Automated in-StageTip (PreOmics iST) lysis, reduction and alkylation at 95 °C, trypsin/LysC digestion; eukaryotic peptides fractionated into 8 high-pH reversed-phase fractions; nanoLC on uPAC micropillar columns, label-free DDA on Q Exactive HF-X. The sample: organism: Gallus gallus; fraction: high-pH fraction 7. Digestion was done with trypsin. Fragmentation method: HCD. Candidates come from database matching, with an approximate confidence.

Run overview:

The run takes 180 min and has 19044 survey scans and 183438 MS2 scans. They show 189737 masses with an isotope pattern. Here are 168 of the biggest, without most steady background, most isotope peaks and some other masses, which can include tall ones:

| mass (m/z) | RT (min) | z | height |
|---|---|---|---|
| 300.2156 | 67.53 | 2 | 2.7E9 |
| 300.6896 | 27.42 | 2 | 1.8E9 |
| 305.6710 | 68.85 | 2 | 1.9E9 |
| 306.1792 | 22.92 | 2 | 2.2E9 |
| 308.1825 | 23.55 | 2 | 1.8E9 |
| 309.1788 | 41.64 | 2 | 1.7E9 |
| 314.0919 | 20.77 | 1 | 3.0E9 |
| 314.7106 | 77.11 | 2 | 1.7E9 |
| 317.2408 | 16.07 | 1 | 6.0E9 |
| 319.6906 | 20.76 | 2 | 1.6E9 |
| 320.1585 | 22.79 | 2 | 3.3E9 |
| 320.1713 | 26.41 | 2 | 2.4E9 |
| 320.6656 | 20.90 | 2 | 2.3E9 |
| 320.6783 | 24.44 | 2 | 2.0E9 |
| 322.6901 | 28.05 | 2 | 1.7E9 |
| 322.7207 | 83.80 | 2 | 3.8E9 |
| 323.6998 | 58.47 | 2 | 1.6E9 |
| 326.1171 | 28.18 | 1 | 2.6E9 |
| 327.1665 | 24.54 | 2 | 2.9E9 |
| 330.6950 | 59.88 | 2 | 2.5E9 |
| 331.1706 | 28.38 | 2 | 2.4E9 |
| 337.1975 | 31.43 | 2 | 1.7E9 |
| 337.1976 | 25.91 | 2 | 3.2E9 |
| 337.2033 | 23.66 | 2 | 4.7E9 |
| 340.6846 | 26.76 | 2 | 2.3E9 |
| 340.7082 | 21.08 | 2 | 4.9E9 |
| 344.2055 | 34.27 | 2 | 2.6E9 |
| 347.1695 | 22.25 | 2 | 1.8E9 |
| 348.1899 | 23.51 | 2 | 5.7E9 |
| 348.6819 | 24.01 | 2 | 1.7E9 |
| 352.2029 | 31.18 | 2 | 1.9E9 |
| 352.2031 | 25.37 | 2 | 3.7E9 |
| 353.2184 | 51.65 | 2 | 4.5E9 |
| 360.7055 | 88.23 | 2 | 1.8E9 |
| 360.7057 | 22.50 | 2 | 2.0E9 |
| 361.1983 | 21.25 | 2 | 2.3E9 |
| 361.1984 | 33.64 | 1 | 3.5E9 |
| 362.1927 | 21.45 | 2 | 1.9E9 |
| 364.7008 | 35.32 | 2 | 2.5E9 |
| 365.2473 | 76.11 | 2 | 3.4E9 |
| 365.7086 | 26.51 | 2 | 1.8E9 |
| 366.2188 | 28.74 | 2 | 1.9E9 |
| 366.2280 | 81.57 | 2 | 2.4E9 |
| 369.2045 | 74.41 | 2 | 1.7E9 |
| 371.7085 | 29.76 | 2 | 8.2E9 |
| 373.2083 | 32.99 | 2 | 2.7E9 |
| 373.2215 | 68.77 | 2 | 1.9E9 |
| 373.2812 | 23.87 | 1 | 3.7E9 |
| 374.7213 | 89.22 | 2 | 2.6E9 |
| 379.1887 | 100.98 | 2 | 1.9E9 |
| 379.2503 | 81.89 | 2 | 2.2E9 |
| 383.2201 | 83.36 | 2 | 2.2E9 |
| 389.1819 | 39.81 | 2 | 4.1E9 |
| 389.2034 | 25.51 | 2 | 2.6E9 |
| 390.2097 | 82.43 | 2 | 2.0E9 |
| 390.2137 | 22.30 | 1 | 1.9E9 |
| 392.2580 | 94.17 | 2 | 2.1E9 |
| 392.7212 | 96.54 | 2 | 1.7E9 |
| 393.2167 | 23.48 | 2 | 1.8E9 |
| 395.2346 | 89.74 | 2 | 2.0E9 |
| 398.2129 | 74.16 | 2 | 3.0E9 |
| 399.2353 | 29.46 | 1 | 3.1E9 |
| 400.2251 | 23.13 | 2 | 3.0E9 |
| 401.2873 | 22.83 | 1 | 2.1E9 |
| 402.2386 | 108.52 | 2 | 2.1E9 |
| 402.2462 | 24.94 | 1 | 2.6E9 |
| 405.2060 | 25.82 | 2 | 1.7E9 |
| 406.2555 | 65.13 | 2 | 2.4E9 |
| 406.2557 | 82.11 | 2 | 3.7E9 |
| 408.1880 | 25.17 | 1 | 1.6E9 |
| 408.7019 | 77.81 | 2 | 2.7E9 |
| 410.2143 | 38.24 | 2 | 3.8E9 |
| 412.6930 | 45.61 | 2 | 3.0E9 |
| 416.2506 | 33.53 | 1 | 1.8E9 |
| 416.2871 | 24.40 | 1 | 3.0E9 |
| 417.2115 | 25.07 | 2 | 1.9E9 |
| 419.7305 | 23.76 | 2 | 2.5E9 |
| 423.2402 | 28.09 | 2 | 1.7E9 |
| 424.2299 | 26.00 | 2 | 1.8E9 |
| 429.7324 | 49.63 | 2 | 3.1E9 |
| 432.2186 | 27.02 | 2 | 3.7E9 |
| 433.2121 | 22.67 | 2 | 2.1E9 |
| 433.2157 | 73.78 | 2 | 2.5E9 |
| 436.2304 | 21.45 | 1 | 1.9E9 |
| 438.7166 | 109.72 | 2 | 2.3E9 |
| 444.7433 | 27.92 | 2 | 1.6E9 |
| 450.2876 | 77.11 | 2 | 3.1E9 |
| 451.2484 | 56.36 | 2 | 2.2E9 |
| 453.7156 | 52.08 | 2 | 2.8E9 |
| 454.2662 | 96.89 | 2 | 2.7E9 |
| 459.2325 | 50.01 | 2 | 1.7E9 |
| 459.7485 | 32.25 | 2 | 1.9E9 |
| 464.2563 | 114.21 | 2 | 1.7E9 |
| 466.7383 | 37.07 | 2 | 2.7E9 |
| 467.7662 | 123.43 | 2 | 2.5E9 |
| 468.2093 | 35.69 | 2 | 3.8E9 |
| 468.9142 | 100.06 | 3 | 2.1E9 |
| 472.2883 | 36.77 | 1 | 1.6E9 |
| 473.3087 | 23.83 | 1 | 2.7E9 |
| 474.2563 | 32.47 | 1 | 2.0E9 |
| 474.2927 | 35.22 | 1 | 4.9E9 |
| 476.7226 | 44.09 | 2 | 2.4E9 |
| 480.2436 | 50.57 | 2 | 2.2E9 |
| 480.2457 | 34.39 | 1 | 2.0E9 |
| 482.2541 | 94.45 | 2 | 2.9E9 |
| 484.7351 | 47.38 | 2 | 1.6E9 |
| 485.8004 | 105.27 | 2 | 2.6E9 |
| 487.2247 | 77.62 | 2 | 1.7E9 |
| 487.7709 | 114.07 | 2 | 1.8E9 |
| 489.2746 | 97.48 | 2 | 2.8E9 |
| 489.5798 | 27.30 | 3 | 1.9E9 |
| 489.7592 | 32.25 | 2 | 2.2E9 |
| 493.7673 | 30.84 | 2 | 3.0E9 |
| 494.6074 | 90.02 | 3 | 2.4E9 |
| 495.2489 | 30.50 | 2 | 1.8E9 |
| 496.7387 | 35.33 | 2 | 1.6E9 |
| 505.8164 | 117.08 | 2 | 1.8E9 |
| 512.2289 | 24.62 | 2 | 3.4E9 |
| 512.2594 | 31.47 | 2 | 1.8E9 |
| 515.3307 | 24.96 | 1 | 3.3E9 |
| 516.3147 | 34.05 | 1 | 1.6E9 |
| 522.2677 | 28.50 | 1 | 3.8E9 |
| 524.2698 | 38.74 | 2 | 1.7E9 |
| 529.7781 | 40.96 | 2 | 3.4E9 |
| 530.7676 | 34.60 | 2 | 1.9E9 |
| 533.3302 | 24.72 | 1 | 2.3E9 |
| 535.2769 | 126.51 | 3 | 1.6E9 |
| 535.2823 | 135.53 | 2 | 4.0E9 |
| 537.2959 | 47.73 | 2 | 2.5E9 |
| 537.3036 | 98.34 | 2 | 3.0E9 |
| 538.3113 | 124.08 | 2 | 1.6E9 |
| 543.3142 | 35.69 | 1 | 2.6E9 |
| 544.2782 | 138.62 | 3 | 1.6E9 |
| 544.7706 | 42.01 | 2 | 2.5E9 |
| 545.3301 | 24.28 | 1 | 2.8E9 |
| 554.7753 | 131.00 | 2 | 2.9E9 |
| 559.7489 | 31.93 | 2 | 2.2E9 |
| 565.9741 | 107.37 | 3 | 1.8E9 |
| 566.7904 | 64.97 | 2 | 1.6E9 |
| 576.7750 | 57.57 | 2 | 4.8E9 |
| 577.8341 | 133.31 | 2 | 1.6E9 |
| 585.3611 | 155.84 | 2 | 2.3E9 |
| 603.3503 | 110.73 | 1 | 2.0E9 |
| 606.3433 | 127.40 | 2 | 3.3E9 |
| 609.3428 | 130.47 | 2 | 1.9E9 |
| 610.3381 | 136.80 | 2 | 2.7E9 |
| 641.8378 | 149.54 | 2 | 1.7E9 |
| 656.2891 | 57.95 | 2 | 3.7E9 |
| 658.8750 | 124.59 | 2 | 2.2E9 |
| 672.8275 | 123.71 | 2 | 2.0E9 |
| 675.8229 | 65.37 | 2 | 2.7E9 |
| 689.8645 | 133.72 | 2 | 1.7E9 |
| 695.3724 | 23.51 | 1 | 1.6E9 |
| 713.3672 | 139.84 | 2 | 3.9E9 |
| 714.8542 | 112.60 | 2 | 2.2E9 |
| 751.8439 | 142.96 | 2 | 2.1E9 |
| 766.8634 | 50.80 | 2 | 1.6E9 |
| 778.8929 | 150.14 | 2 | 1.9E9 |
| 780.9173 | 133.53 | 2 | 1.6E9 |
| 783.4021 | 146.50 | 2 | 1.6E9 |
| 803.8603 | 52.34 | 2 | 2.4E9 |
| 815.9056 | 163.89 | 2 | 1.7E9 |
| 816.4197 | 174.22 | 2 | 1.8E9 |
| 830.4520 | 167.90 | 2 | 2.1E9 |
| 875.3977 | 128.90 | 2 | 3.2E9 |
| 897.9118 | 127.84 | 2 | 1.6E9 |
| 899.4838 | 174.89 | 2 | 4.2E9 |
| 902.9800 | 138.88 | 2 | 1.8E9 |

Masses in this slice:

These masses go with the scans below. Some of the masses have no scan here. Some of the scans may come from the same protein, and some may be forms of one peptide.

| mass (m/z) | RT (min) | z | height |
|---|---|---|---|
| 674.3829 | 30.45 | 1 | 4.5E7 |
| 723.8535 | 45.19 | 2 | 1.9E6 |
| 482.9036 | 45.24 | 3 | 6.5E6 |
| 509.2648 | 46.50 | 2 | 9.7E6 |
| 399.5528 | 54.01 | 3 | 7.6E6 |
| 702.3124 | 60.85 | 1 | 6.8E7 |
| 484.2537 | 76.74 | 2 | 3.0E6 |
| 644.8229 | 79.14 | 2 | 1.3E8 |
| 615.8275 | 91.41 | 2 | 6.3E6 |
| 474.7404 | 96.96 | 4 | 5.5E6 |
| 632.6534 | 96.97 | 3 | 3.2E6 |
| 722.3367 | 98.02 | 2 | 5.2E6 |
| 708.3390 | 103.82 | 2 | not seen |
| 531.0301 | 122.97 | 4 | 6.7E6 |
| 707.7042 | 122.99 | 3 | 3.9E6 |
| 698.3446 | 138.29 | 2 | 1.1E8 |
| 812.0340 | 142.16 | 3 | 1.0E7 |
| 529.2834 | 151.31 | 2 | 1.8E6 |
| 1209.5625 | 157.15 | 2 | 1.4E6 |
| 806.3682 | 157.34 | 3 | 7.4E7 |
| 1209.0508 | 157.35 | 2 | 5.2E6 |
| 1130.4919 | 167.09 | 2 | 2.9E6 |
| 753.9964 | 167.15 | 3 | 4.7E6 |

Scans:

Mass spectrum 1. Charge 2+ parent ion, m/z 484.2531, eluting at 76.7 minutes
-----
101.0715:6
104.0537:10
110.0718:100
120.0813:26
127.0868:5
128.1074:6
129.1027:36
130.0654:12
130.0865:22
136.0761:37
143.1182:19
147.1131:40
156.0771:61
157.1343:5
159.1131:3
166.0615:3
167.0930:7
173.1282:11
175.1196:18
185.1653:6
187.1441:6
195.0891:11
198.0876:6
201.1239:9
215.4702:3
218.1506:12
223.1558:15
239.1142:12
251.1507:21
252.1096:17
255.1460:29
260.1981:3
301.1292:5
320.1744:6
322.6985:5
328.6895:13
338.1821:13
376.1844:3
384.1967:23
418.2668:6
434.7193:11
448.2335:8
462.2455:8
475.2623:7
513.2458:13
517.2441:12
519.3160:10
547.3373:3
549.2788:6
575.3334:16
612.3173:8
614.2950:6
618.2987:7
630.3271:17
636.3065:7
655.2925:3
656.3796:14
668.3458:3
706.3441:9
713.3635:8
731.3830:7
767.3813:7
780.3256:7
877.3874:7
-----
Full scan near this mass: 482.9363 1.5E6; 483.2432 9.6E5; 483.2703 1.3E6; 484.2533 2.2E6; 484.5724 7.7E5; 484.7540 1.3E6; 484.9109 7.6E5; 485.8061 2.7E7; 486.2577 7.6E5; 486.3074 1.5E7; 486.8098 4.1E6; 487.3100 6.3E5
Peptide call: VTHLFDVH, 99%
Ions assigned:
y(1)	156.0771
y(2)	255.1460
y(4)	517.2441
y(5)	630.3271
y(6)	767.3813
y(6)^2	384.1967
y(7)^2	434.7193
b(2)	201.1239
b(3)	338.1821
b(6)	713.3635
y(5)-H2O	612.3173
b(3)-H2O	320.1744
a(2)	173.1282
int HLFD	513.2458
imm(H)	110.0718
imm(F)	120.0813

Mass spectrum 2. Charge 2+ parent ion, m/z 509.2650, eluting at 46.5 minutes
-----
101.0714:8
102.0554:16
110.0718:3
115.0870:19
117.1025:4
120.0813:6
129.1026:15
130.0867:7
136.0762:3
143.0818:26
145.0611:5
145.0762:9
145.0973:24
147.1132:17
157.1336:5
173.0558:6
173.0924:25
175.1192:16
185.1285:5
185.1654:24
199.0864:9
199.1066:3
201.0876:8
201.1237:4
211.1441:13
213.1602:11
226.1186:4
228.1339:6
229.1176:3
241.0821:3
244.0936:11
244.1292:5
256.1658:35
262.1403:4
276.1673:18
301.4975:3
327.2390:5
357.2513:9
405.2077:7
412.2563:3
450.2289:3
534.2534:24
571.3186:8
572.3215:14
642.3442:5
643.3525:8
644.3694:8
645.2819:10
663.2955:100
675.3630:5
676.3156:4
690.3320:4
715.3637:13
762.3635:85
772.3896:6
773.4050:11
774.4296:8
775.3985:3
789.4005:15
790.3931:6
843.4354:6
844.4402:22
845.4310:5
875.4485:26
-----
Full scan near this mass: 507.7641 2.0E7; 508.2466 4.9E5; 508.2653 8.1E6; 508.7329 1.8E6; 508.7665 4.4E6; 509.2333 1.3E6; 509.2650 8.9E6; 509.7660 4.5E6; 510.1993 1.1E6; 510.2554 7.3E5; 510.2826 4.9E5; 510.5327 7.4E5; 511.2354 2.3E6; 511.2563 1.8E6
Peptide call: AALVEEETR, 99%
Ions assigned:
y(1)	175.1192
y(2)	276.1673
y(3)	405.2077
y(4)	534.2534
y(5)	663.2955
y(6)	762.3635
y(7)	875.4485
b(2)	143.0818
b(3)	256.1658
y(5)-H2O	645.2819
a(2)	115.0870
int AL-CO	157.1336
int AL	185.1285
int LV-CO	185.1654
int VE-CO	201.1237
int LV	213.1602
int VE	229.1176
imm(E)	102.0554

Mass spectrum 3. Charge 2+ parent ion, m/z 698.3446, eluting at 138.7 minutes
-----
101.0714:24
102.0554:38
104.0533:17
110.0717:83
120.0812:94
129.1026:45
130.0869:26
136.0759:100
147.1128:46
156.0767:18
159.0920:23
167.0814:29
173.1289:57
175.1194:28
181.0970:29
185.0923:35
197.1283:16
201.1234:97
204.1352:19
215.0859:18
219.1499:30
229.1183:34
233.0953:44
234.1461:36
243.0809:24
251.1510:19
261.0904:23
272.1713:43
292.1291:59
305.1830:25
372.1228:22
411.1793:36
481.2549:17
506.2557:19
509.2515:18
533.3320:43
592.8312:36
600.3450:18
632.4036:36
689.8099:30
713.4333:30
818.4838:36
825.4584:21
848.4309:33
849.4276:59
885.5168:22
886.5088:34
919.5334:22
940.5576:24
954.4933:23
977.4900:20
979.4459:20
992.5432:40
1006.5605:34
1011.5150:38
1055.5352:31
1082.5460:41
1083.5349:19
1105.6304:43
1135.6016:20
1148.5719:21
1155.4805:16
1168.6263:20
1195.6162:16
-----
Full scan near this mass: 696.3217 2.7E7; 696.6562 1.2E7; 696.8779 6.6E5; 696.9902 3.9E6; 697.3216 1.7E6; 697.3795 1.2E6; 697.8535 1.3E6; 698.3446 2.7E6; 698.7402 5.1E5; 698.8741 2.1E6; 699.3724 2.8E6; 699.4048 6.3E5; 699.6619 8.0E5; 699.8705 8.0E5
Peptide call: EMESTWVSLVSK, 99%
Ions assigned:
y(1)	147.1128
y(2)	234.1461
y(5)	533.3320
y(6)	632.4036
y(7)	818.4838
y(8)	919.5334
y(9)	1006.5605
y(10)	1135.6016
b(2)	261.0904
y(1)-H2O	129.1026
y(1)-NH3	130.0869
b(2)-H2O	243.0809
b(3)-H2O	372.1228
a(1)	102.0554
a(2)	233.0953
imm(M)	104.0533
imm(W)	159.0920

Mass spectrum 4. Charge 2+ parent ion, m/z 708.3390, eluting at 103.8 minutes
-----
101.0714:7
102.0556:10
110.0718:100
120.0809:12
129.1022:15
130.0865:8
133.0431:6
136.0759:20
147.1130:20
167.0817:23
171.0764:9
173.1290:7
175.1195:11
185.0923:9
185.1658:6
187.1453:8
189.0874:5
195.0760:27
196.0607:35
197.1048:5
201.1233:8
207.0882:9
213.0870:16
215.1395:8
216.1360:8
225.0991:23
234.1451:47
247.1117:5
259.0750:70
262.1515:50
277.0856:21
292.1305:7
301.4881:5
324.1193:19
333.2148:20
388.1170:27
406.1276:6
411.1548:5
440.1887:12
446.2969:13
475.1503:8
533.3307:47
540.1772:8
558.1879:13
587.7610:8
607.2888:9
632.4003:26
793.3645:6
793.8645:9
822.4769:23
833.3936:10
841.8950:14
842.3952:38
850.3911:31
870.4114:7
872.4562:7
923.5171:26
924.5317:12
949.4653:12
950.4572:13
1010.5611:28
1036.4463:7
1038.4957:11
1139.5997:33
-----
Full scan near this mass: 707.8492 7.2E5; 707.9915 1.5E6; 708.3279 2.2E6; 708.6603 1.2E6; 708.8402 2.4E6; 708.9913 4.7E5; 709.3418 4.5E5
Compared with scan 3, the neutral mass is about 19.99 Da heavier. The peaks in common include scan 3's y(1), y(2), y(5) and y(6).
Peptide call: EM[+15.9949]ESTW[+3.9949]VSLVSK, 90%
Ions assigned:
y(1)	147.1130
y(2)	234.1451
y(3)	333.2148
y(4)	446.2969
y(5)	533.3307
y(6)	632.4003
y(7)	822.4769
y(8)	923.5171
y(9)	1010.5611
y(10)	1139.5997
b(2)	277.0856
b(3)	406.1276
y(1)-H2O	129.1022
y(1)-NH3	130.0865
y(2)-H2O	216.1360
b(2)-CH4SO	213.0870
b(2)-H2O	259.0750
b(3)-H2O	388.1170
b(4)-H2O	475.1503
a(1)	102.0556

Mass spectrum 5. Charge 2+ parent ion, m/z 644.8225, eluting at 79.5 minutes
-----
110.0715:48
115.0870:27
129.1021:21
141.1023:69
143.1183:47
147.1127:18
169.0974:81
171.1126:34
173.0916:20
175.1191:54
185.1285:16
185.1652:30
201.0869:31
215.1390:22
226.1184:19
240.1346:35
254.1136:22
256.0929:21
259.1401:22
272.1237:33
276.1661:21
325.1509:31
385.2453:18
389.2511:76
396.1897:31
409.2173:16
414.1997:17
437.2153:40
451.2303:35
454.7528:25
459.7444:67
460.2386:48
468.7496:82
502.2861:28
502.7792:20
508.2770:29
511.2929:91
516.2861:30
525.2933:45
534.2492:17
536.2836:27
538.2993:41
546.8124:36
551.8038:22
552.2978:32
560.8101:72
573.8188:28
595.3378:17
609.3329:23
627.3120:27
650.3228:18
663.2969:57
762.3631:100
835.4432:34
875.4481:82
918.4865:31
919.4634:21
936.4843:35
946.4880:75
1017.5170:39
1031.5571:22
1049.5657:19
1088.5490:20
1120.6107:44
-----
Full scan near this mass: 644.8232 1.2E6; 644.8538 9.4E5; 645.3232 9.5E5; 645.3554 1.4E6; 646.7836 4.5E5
Against scan 2, this peptide measures about 271.12 Da heavier. Shared peaks include scan 2's y(1), y(2), y(4), y(5), y(6) and y(7). Moved by the same mass: that scan's b(2) to 414.1997 (b(5) here).
Peptide call: EAAAALVEEETR, 99%
Ions assigned:
y(1)	175.1191
y(2)	276.1661
y(4)	534.2492
y(5)	663.2969
y(6)	762.3631
y(7)	875.4481
y(8)	946.4880
y(9)	1017.5170
y(10)	1088.5490
b(2)	201.0869
b(3)	272.1237
b(5)	414.1997
y(2)-NH3	259.1401
b(3)-H2O	254.1136
b(4)-H2O	325.1509
b(5)-H2O	396.1897
a(2)	173.0916

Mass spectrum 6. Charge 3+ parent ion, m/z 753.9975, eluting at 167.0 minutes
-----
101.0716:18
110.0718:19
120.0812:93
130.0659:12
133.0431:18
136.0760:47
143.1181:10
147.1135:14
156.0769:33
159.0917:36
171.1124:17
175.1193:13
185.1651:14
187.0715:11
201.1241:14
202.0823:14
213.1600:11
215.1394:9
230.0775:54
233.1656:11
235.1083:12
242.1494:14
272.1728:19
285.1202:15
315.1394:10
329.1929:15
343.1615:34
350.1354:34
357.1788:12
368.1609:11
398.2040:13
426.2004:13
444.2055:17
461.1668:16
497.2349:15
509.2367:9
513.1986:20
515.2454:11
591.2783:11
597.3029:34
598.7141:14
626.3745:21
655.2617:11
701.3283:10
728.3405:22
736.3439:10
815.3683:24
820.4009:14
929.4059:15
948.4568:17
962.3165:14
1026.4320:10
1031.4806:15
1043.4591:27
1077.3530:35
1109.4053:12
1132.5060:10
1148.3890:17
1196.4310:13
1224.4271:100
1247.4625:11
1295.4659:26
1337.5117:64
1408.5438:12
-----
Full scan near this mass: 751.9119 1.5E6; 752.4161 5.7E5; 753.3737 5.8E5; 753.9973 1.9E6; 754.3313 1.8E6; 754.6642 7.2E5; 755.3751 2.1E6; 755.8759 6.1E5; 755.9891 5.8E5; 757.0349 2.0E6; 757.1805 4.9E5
Peptide call: NDITAWQEC[+57.0215]VNNSMAQLEH, 99%
Ions assigned:
y(1)	156.0769
y(2)	285.1202
y(3)	398.2040
y(5)	597.3029
y(6)	728.3405
y(7)	815.3683
y(8)	929.4059
y(9)	1043.4591
b(2)	230.0775
b(3)	343.1615
b(4)	444.2055
b(5)	515.2454
b(6)	701.3283
y(4)-NH3	509.2367
y(9)-NH3	1026.4320
b(4)-H2O	426.2004
b(5)-H2O	497.2349
a(2)	202.0823
imm(Q)	101.0716
imm(H)	110.0718
imm(C(cam))	133.0431
imm(W)	159.0917

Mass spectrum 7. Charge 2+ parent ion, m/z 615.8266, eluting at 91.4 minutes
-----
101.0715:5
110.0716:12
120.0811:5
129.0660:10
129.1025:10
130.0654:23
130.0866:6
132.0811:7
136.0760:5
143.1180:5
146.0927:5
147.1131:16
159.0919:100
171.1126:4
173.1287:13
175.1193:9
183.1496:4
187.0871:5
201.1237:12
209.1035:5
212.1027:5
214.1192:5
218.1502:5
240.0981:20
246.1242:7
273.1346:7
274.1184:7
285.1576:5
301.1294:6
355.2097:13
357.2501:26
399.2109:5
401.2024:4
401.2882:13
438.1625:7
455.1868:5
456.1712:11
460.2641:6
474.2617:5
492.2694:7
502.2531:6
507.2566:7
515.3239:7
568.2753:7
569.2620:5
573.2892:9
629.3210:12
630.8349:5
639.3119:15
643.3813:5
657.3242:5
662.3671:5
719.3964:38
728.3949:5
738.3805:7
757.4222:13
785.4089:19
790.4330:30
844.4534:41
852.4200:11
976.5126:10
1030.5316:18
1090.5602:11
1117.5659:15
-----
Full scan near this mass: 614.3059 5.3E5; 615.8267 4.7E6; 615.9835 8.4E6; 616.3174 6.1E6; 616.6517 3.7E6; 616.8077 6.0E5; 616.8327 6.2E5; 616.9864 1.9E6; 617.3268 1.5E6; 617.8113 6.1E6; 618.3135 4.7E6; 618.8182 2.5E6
Peptide call: LSWSNQGTPLK, 99%
Ions assigned:
y(1)	147.1131
y(3)	357.2501
y(5)	515.3239
y(6)	643.3813
y(7)	757.4222
y(8)	844.4534
y(9)	1030.5316
y(10)	1117.5659
b(2)	201.1237
y(1)-H2O	129.1025
y(1)-NH3	130.0866
y(9)-NH3^2	507.2566
a(2)	173.1287
imm(Q)	101.0715
imm(W)	159.0919
Probably co-isolated: QQTDIAVNWAGGLHHAK, 3+, precursor 615.98. Ions: y(2) 218.1502, y(3) 355.2097, y(4) 492.2694, b(6) 657.3242, y(7) 719.3964, y(8) 790.4330, y(9) 976.5126, y(10) 1090.5602

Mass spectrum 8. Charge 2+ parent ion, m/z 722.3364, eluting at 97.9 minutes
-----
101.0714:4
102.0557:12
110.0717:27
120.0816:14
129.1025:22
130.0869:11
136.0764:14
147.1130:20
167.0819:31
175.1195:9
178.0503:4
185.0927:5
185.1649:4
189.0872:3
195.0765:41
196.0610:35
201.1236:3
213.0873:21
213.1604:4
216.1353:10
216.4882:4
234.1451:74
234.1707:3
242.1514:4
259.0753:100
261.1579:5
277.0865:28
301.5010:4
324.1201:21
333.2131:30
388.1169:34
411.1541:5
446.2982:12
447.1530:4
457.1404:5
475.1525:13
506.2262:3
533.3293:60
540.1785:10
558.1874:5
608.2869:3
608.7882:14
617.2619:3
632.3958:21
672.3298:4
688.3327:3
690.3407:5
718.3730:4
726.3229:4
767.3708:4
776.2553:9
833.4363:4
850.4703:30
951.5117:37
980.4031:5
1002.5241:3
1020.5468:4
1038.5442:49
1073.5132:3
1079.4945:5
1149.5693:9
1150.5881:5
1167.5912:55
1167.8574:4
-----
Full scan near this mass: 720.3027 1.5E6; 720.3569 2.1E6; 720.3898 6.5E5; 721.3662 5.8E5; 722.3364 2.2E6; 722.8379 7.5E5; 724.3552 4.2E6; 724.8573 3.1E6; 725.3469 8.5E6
Relative to scan 4, this peptide measures about 27.99 Da heavier. Recurring here: scan 4's b(2), y(1), y(2), y(3), y(4), y(5) and y(6). Moved by the same mass: that scan's y(7) to 850.4703, y(8) to 951.5117, y(9) to 1038.5442, y(10) to 1167.5912.
Peptide call: EM[+15.9949]ESTW[+31.9898]VSLVSK, 90%
Ions assigned:
y(1)	147.1130
y(2)	234.1451
y(3)	333.2131
y(4)	446.2982
y(5)	533.3293
y(6)	632.3958
y(7)	850.4703
y(8)	951.5117
y(9)	1038.5442
y(10)	1167.5912
b(2)	277.0865
y(1)-H2O	129.1025
y(1)-NH3	130.0869
y(2)-H2O	216.1353
y(7)-NH3	833.4363
y(9)-H2O	1020.5468
y(10)-H2O	1149.5693
b(2)-CH4SO	213.0873
b(2)-H2O	259.0753
b(3)-H2O	388.1169
b(4)-H2O	475.1525
a(1)	102.0557
precursor-CH4SO^2	690.3407
int LV-CO	185.1649
int ST	189.0872
int SL	201.1236
int LV	213.1604
int STW[+31.9898]V	506.2262

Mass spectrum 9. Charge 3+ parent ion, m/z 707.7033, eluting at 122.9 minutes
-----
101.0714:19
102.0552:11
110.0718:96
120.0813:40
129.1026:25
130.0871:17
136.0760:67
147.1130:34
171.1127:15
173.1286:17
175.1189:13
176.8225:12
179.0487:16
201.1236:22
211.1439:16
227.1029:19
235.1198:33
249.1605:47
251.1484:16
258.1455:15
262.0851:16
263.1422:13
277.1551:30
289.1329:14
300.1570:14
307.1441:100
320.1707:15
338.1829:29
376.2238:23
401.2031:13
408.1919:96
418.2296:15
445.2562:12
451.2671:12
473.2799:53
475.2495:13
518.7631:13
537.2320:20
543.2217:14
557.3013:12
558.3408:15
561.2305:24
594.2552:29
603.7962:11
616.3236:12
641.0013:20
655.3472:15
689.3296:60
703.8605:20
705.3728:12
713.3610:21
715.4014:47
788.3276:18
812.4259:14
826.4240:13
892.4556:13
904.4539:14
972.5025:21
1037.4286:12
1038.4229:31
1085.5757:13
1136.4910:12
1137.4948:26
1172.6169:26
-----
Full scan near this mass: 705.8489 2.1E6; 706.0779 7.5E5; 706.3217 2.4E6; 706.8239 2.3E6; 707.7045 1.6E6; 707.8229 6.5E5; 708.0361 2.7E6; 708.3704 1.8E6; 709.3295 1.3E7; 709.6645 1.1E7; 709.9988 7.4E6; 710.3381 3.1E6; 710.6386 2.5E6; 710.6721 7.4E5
Relative to scan 1, the neutral mass is about 1153.60 Da heavier. Recurring here: that scan's b(2), b(3) and b(6).
Peptide call: VTHLFDVHSLEQPEITQK, 99%
Ions assigned:
y(1)	147.1130
y(3)	376.2238
y(6)	715.4014
y(8)	972.5025
y(9)	1085.5757
y(10)	1172.6169
y(11)^2	655.3472
y(15)^2	892.4556
y(16)^3	641.0013
b(2)	201.1236
b(3)	338.1829
b(4)	451.2671
b(6)	713.3610
b(7)	812.4259
b(8)^2	475.2495
b(9)^2	518.7631
b(12)^2	703.8605
y(1)-H2O	129.1026
y(1)-NH3	130.0871
y(2)-NH3	258.1455
y(7)-NH3	826.4240
b(3)-H2O	320.1707
a(2)	173.1286
imm(Q)	101.0714
imm(E)	102.0552
imm(H)	110.0718
imm(F)	120.0813

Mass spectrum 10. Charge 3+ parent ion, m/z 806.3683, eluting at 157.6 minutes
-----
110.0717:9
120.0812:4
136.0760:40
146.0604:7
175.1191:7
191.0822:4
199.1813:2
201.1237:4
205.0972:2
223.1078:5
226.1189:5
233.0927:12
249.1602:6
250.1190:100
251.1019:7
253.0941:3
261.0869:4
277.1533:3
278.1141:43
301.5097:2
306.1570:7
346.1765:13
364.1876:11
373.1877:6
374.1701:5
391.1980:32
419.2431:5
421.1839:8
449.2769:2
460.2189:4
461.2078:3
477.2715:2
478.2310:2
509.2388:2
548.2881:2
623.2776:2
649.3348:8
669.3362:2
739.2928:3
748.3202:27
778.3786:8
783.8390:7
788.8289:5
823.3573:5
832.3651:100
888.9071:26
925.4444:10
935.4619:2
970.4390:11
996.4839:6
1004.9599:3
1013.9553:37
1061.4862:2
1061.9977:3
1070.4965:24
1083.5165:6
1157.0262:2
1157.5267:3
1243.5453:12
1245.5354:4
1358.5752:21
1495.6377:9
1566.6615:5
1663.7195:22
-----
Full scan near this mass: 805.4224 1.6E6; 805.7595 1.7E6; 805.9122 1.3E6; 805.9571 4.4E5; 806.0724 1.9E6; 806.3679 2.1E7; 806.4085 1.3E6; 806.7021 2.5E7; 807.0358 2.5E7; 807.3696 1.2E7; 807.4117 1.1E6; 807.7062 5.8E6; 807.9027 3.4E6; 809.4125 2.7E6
Peptide call: NYLSYLPAHDC[+57.0215]SAFETEIMR, 99%
Ions assigned:
y(1)	175.1191
y(2)	306.1570
y(3)	419.2431
y(4)	548.2881
y(5)	649.3348
y(6)	778.3786
y(7)	925.4444
y(8)	996.4839
y(9)	1083.5165
y(10)	1243.5453
y(11)	1358.5752
y(12)	1495.6377
y(12)^2	748.3202
y(13)	1566.6615
y(13)^2	783.8390
y(14)	1663.7195
y(14)^2	832.3651
y(15)^2	888.9071
y(16)^2	970.4390
y(17)^2	1013.9553
y(18)^2	1070.4965
b(2)	278.1141
b(3)	391.1980
b(4)	478.2310
y(14)-H2O^2	823.3573
y(18)-H2O^2	1061.4862
b(2)-NH3	261.0869
b(3)-H2O	373.1877
b(3)-NH3	374.1701
b(4)-H2O	460.2189
b(4)-NH3	461.2078
b(5)-H2O	623.2776
b(10)-NH3	1157.5267
a(2)	250.1190
int LS	201.1237
int SY-CO	223.1078
int SY-H2O	233.0927
int YL-CO	249.1602
int SY	251.1019
int HD	253.0941
int YL	277.1533
int YLS-H2O	346.1765
int YLS	364.1876
int PAHD	421.1839
int LSYL	477.2715
imm(H)	110.0717
imm(F)	120.0812
imm(Y)	136.0760

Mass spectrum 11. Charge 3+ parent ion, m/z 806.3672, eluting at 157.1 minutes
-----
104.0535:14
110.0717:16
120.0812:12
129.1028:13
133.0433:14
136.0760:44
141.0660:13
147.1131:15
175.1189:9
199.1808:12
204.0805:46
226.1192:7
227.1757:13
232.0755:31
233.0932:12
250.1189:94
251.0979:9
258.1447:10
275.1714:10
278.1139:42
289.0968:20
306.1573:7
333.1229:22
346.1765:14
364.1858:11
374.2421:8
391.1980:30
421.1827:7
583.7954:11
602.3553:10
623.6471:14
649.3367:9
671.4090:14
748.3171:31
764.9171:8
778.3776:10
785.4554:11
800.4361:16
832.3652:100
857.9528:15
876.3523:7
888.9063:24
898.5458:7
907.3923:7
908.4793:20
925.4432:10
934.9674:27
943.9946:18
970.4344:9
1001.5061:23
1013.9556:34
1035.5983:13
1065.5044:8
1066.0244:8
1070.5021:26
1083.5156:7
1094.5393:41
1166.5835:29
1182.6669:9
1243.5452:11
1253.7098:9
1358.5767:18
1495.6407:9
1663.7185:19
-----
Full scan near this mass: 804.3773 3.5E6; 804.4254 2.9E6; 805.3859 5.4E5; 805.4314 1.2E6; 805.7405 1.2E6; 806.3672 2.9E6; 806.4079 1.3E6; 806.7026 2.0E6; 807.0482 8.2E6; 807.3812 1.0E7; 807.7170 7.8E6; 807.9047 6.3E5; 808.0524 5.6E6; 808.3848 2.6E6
The same precursor as scan 10. The peaks in common include scan 10's y(12), y(12)^2, y(14), y(14)^2, y(15)^2, y(16)^2, y(17)^2 and y(18)^2.
Peptide call: NYLSYLPAHDC[+57.0215]SAFETEIMR, 99%
Ions assigned:
y(1)	175.1189
y(2)	306.1573
y(5)	649.3367
y(6)	778.3776
y(7)	925.4432
y(9)	1083.5156
y(10)	1243.5452
y(11)	1358.5767
y(12)	1495.6407
y(12)^2	748.3171
y(14)	1663.7185
y(14)^2	832.3652
y(15)^2	888.9063
y(16)^2	970.4344
y(17)^2	1013.9556
y(18)^2	1070.5021
b(2)	278.1139
b(3)	391.1980
y(9)-H2O	1065.5044
a(2)	250.1189
int YLS-H2O	346.1765
int YLS	364.1858
int PAHD	421.1827
imm(M)	104.0535
imm(H)	110.0717
imm(F)	120.0812
imm(C(cam))	133.0433
imm(Y)	136.0760

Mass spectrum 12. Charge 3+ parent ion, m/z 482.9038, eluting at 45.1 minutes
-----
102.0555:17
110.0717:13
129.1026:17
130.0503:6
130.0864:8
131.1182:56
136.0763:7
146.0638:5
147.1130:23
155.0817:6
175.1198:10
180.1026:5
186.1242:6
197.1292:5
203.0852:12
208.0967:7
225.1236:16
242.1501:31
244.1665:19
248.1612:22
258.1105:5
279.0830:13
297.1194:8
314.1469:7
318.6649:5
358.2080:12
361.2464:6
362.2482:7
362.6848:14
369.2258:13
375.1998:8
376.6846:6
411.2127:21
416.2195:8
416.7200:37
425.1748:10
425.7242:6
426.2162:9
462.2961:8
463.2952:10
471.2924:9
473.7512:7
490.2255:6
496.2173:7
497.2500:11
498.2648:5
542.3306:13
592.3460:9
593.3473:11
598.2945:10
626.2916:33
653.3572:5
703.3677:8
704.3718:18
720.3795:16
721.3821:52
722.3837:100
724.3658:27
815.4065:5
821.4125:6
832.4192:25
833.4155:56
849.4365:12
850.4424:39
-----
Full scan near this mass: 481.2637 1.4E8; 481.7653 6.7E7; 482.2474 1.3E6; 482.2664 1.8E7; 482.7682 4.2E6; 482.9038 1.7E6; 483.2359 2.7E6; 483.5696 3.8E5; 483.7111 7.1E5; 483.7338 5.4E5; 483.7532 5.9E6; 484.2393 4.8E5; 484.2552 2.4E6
Peptide call: GRPDAEPPEEPPR, 90%
Ions assigned:
y(1)	175.1198
y(3)	369.2258
y(4)	498.2648
y(6)	724.3658
y(6)^2	362.6848
y(7)	821.4125
y(7)^2	411.2127
b(4)	426.2162
b(5)	497.2500
b(6)	626.2916
a(6)	598.2945
imm(E)	102.0555

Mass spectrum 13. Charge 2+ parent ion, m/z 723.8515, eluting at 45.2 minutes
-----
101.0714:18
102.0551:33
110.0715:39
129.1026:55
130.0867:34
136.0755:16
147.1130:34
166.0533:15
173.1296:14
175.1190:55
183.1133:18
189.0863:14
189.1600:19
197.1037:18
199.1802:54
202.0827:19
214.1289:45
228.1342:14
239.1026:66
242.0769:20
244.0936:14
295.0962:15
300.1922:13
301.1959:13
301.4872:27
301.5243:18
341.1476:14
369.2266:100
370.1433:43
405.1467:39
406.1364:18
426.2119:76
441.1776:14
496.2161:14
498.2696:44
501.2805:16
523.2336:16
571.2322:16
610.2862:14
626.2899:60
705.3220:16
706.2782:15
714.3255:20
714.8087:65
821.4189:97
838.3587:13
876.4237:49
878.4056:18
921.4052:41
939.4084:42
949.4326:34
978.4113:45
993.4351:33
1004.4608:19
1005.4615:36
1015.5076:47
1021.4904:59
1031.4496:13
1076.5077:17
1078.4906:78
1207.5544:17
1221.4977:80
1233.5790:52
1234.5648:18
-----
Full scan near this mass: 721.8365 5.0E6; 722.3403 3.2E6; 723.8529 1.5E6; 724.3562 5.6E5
Same neutral mass as scan 12, at another charge and at about the same time. The peaks in common include scan 12's b(4), b(6), y(1), y(3), y(4) and y(7).
Peptide call: GRPDAEPPEEPPR, 99%
Ions assigned:
y(1)	175.1190
y(3)	369.2266
y(4)	498.2696
y(7)	821.4189
y(9)	1021.4904
y(11)	1233.5790
b(2)	214.1289
b(4)	426.2119
b(6)	626.2899
b(9)	949.4326
b(10)	1078.4906
y(5)-NH3	610.2862
y(9)-NH3	1004.4608
b(2)-NH3	197.1037
b(7)-H2O	705.3220
imm(E)	102.0551

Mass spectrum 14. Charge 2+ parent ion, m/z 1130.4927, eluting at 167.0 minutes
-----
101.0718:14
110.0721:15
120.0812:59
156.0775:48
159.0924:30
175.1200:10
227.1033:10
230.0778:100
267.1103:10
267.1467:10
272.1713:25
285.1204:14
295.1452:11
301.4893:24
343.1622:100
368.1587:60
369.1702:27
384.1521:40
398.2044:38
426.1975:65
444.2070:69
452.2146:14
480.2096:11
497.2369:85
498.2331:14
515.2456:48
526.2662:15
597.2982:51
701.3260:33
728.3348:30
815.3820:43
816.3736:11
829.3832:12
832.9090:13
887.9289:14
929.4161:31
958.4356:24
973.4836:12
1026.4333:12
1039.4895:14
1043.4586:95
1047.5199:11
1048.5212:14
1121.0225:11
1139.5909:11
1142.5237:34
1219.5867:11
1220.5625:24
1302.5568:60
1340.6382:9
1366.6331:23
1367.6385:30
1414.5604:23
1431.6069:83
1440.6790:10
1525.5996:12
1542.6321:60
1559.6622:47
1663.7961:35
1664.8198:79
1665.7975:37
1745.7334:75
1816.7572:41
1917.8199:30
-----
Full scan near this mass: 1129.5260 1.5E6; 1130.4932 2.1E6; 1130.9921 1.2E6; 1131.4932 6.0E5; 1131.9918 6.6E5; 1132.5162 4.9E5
Same neutral mass as scan 6, at another charge and at about the same time. Recurring here: scan 6's y(1), y(2), y(3), y(5), y(6), y(7), y(8) and y(9).
Peptide call: NDITAWQEC[+57.0215]VNNSMAQLEH, 99%
Ions assigned:
y(1)	156.0775
y(2)	285.1204
y(3)	398.2044
y(4)	526.2662
y(5)	597.2982
y(6)	728.3348
y(7)	815.3820
y(8)	929.4161
y(9)	1043.4586
y(10)	1142.5237
y(11)	1302.5568
y(12)	1431.6069
y(13)	1559.6622
y(14)	1745.7334
y(15)	1816.7572
y(16)	1917.8199
b(2)	230.0778
b(3)	343.1622
b(4)	444.2070
b(5)	515.2456
b(6)	701.3260
b(7)	829.3832
b(8)	958.4356
y(2)-H2O	267.1103
y(9)-NH3	1026.4333
y(12)-NH3	1414.5604
y(13)-NH3	1542.6321
b(4)-H2O	426.1975
b(5)-H2O	497.2369
imm(Q)	101.0718
imm(H)	110.0721
imm(W)	159.0924

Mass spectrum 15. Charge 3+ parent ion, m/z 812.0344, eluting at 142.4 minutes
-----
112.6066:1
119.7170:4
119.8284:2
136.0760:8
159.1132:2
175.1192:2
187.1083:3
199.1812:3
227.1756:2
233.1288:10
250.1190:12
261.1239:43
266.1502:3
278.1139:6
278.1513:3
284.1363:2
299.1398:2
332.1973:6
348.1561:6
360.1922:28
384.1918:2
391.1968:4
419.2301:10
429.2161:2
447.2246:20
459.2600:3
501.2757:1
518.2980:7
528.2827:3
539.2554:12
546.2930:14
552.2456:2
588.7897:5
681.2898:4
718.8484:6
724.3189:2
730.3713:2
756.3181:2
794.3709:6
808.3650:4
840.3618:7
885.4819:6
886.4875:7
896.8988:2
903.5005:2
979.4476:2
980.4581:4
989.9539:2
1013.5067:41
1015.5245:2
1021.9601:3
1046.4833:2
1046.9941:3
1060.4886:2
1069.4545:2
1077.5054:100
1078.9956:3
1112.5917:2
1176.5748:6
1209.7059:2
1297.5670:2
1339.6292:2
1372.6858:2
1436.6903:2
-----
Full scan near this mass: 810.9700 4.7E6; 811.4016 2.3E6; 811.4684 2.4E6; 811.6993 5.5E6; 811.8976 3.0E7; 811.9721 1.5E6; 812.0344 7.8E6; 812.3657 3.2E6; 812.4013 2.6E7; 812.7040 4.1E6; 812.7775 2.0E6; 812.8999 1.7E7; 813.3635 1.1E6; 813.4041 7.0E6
Peptide call: NYLSYLPAHDC[+57.0215]SAFETEIM[+15.9949]R at M+1, 70%
Ions assigned:
y(1)	175.1192
y(6)	794.3709
y(12)^2	756.3181
y(14)^2	840.3618
y(15)^2	896.8988
y(17)^2	1021.9601
b(2)	278.1139
b(3)	391.1968
y(6)-CH4SO	730.3713
y(12)-CH4SO^2	724.3189
y(14)-CH4SO^2	808.3650
y(17)-CH4SO^2	989.9539
a(2)	250.1190
imm(Y)	136.0760

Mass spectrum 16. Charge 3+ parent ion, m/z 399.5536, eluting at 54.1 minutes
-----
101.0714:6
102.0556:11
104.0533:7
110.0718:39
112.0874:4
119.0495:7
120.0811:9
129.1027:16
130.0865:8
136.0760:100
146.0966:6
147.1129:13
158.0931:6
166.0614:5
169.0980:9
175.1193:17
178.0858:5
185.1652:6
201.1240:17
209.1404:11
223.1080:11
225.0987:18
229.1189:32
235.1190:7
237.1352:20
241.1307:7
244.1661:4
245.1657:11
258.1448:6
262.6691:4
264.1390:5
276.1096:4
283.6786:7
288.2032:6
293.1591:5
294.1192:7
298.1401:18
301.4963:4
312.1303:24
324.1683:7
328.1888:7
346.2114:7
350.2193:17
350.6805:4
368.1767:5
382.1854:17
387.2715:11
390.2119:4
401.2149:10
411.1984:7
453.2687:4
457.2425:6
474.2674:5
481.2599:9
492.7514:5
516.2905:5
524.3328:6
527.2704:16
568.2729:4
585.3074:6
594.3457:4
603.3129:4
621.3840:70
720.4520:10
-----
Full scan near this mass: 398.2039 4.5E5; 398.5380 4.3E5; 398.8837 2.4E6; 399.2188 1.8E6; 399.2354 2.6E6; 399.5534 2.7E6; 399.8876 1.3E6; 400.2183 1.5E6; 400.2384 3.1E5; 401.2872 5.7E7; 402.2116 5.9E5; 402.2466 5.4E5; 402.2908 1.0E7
Peptide call: LVHMIEQAQK, 99%
Ions assigned:
y(1)	147.1129
y(3)	346.2114
y(4)	474.2674
y(5)	603.3129
y(8)^2	492.7514
b(3)	350.2193
b(4)	481.2599
b(4)^2	241.1307
b(5)	594.3457
y(1)-H2O	129.1027
y(1)-NH3	130.0865
y(2)-NH3	258.1448
y(4)-NH3	457.2425
a(2)	185.1652
imm(Q)	101.0714
imm(E)	102.0556
imm(M)	104.0533
imm(H)	110.0718

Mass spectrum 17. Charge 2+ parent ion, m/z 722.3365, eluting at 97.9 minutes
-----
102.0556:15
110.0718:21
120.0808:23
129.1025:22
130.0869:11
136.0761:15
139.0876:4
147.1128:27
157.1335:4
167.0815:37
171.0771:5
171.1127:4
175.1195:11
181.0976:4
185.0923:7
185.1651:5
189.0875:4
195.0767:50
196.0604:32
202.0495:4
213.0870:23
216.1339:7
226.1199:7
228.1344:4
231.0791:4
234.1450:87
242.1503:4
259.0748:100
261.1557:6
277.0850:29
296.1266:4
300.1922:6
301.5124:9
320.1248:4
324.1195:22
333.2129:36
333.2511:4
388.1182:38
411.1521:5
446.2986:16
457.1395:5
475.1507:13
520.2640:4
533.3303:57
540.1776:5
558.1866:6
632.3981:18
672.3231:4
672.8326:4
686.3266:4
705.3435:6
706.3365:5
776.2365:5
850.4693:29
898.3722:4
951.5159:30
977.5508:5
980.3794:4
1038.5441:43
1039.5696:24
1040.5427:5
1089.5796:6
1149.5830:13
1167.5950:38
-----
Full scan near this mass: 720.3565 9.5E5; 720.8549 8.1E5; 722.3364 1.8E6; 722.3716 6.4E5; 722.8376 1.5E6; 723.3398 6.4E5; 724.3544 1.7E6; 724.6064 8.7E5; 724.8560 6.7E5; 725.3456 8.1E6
Same precursor as scan 8 and at about the same time. The peaks in common include scan 8's y(3), y(4), y(5), y(6), y(7), y(8), y(9) and y(10).
Peptide call: EM[+15.9949]ESTW[+31.9898]VSLVSK, 90%
Ions assigned:
y(1)	147.1128
y(2)	234.1450
y(3)	333.2129
y(4)	446.2986
y(5)	533.3303
y(6)	632.3981
y(7)	850.4693
y(8)	951.5159
y(9)	1038.5441
y(10)	1167.5950
b(2)	277.0850
y(1)-H2O	129.1025
y(1)-NH3	130.0869
y(2)-H2O	216.1339
y(10)-H2O	1149.5830
b(2)-CH4SO	213.0870
b(2)-H2O	259.0748
b(3)-H2O	388.1182
b(4)-H2O	475.1507
b(8)-H2O	980.3794
a(1)	102.0556
int ST-H2O	171.0771
int ST	189.0875
int VSL	300.1922
int TW[+31.9898]	320.1248

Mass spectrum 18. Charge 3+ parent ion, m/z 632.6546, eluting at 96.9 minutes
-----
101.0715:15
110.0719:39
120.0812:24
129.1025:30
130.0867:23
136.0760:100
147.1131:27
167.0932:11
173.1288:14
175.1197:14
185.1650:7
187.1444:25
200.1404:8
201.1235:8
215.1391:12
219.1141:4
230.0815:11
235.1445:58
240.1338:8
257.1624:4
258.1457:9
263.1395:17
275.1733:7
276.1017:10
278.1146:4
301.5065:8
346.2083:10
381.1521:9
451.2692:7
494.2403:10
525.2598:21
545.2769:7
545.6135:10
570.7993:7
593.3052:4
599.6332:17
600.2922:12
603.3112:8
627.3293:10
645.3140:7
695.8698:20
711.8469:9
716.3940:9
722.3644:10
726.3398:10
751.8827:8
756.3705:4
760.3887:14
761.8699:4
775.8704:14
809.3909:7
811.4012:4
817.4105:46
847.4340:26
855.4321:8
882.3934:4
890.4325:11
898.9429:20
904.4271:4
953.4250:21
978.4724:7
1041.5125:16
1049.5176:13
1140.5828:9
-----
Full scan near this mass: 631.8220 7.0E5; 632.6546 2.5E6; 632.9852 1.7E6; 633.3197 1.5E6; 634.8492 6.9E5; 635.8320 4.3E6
Compared with scan 16, this peptide measures about 699.30 Da heavier. Recurring here: that scan's y(1), y(3) and y(5). Shifted by that mass: scan 16's b(3) to 1049.5176 (b(8) here).
Peptide call: VYNEHLVH[+57.0215]MIEQAQK, 90%
Ions assigned:
y(1)	147.1131
y(2)	275.1733
y(3)	346.2083
y(5)	603.3112
y(6)	716.3940
y(7)	847.4340
y(8)	1041.5125
y(9)	1140.5828
y(9)^2	570.7993
y(11)^2	695.8698
y(12)^2	760.3887
y(13)^2	817.4105
y(13)^3	545.2769
y(14)^2	898.9429
y(14)^3	599.6332
b(2)	263.1395
b(6)	756.3705
b(7)	855.4321
b(8)	1049.5176
b(8)^2	525.2598
b(11)^2	711.8469
b(12)^2	775.8704
b(13)^2	811.4012
y(1)-H2O	129.1025
y(1)-NH3	130.0867
y(2)-H2O	257.1624
y(2)-NH3	258.1457
y(12)-NH3^2	751.8827
y(14)-NH3^2	890.4325
a(2)	235.1445
int YN	278.1146
int NEH	381.1521
int NEHL	494.2403
imm(Q)	101.0715
imm(H)	110.0719
imm(Y)	136.0760
y(13)^3+i	545.6135

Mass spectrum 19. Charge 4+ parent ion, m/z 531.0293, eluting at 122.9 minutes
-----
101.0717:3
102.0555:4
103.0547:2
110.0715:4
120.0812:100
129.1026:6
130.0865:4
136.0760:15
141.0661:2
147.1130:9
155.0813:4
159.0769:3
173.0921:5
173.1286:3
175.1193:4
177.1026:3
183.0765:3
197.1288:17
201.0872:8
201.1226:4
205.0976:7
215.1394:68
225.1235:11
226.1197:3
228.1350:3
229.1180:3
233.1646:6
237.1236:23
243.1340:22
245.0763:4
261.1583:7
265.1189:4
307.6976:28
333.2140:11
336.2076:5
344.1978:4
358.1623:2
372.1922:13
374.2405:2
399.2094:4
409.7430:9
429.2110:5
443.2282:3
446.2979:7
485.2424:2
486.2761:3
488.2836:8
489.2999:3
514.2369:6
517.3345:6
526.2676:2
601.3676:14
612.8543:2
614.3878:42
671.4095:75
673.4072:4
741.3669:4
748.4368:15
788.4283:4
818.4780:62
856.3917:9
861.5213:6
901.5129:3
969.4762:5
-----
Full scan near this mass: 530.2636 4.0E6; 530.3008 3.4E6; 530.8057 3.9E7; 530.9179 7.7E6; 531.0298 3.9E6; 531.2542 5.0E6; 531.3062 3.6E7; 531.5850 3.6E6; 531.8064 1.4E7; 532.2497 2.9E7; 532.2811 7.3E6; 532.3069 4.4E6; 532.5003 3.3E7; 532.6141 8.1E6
Peptide call: LWM[+15.9949]EALDGKEALFINLNK, 85%
Ions assigned:
y(1)	147.1130
y(2)	261.1583
y(3)	374.2405
y(4)	488.2836
y(5)	601.3676
y(6)	748.4368
y(7)	861.5213
y(1)-H2O	129.1026
y(1)-NH3	130.0865
imm(E)	102.0555
imm(F)	120.0812

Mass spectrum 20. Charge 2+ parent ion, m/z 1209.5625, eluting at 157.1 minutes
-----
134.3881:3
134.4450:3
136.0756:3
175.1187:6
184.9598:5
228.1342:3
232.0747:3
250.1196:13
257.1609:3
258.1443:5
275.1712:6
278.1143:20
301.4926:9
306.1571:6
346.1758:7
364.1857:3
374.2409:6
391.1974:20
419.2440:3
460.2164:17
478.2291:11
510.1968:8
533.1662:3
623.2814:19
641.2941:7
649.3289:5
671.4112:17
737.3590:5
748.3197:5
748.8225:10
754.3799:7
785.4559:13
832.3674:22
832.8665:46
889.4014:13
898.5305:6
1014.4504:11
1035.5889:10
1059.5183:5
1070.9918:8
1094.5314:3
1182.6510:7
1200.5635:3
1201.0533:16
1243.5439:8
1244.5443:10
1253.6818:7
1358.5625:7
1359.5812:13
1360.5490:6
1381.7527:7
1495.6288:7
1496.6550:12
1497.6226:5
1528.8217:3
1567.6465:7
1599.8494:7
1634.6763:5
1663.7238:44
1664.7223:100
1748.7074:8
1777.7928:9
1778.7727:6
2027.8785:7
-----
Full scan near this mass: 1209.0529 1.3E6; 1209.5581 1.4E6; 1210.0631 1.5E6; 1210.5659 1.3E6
Peptide call: NYLSYLPAHDC[+57.0215]SAFETEIMR at M+1, 90%
Ions assigned:
y(1)	175.1187
y(2)	306.1571
y(3)	419.2440
y(5)	649.3289
y(10)	1243.5439
y(11)	1358.5625
y(12)	1495.6288
y(12)^2	748.3197
y(14)	1663.7238
y(14)^2	832.3674
b(2)	278.1143
b(3)	391.1974
b(4)	478.2291
b(5)	641.2941
b(6)	754.3799
b(9)	1059.5183
b(4)-H2O	460.2164
b(5)-H2O	623.2814
b(6)-NH3	737.3590
a(2)	250.1196
int YLS-H2O	346.1758
int YLS	364.1857
imm(Y)	136.0756
y(12)^2+i	748.8225
y(14)^2+i	832.8665
y(10)+i	1244.5443
y(14)+i	1664.7223

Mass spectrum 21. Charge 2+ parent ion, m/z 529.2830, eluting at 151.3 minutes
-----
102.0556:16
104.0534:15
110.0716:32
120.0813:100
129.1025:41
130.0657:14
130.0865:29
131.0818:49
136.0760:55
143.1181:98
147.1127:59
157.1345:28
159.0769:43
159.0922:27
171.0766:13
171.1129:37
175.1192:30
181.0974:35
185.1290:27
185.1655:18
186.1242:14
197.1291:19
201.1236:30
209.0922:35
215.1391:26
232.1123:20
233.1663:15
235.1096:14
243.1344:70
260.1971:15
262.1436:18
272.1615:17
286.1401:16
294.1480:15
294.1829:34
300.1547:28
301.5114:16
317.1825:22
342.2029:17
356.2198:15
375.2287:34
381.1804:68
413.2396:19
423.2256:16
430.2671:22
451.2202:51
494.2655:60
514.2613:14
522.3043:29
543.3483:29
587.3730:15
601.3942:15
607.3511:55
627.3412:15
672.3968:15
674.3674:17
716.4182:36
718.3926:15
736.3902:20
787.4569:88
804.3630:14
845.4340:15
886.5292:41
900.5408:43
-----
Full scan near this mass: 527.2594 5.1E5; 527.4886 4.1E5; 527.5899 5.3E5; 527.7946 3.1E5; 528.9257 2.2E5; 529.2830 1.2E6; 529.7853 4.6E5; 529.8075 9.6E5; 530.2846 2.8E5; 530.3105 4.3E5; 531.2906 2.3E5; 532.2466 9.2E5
Peptide call: [-17.0265]-QPIELLSM[+15.9949]K, 50%; [-17.0265]-QPLELLSM[+15.9949]K, 50%
The sequence fits with Ile and with Leu.
Ions assigned, taking the likeliest candidate:
y(1)	147.1127
y(2)	294.1480
y(3)	381.1804
y(4)	494.2655
y(5)	607.3511
y(6)	736.3902
b(2)	209.0922
b(4)	451.2202
y(1)-H2O	129.1025
y(1)-NH3	130.0865
y(3)-CH4SO	317.1825
y(4)-CH4SO	430.2671
y(5)-CH4SO	543.3483
y(6)-CH4SO	672.3968
a(2)	181.0974
a(3)	294.1829
a(4)	423.2256
int IEL	356.2198
imm(E)	102.0556
imm(M)	104.0534

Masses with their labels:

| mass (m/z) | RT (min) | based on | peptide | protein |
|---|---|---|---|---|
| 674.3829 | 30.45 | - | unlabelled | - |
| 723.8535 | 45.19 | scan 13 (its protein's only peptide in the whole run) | GRPDAEPPEEPPR | F-box domain-containing protein (A0A8V0XRB7) (rests on one peptide) |
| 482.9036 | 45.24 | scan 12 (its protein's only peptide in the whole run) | GRPDAEPPEEPPR | F-box domain-containing protein (A0A8V0XRB7) (rests on one peptide) |
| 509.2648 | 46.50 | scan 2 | AALVEEETR | BCAS2 |
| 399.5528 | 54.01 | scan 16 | LVHMIEQAQK | BCAS2 |
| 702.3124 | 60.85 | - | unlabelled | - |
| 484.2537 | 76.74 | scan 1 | VTHLFDVH | USP30 |
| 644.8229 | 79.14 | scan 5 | EAAAALVEEETR | BCAS2 |
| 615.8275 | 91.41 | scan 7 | LSWSNQGTPLK | USP30 |
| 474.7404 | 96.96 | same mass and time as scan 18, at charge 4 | VYNEHLVH[+57.0215]MIEQAQK | BCAS2 |
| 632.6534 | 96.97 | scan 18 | VYNEHLVH[+57.0215]MIEQAQK | BCAS2 |
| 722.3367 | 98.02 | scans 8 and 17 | EM[+15.9949]ESTW[+31.9898]VSLVSK | BCAS2 |
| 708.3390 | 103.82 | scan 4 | EM[+15.9949]ESTW[+3.9949]VSLVSK | BCAS2 |
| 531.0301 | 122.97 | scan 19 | LWM[+15.9949]EALDGKEALFINLNK | - |
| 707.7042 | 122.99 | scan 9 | VTHLFDVHSLEQPEITQK | USP30 |
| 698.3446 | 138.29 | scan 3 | EMESTWVSLVSK | BCAS2 |
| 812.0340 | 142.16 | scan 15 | NYLSYLPAHDC[+57.0215]SAFETEIM[+15.9949]R at M+1 (uncertain) | BCAS2, if the peptide is right |
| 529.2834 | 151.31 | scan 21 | [-17.0265]-QPIELLSM[+15.9949]K (I or L uncertain) | BCAS2 |
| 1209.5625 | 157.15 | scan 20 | NYLSYLPAHDC[+57.0215]SAFETEIMR at M+1 | BCAS2 |
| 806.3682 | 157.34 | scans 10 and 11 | NYLSYLPAHDC[+57.0215]SAFETEIMR | BCAS2 |
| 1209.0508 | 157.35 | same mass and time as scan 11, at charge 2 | NYLSYLPAHDC[+57.0215]SAFETEIMR | BCAS2 |
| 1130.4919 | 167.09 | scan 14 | NDITAWQEC[+57.0215]VNNSMAQLEH | BCAS2 |
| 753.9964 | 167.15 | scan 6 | NDITAWQEC[+57.0215]VNNSMAQLEH | BCAS2 |

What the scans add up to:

- Scans 1, 7 and 9: 3 peptides of Ubiquitin carboxyl-terminal hydrolase (USP30, A0A8V0ZJW5). These scans cover residues 173-190 and 317-327 of its 502 residues.
- Scans 2, 3, 4, 5, 6, 8, 10, 11, 14, 16, 17, 18, 20 and 21: 8 peptides of Pre-mRNA-splicing factor SPF27 (BCAS2, A0A8V1A7U7). These scans cover residues 120-131, 138-157, 167-175, 188-206, 227-241 and 270-281 of its 315 residues. Scan 15 may belong here too.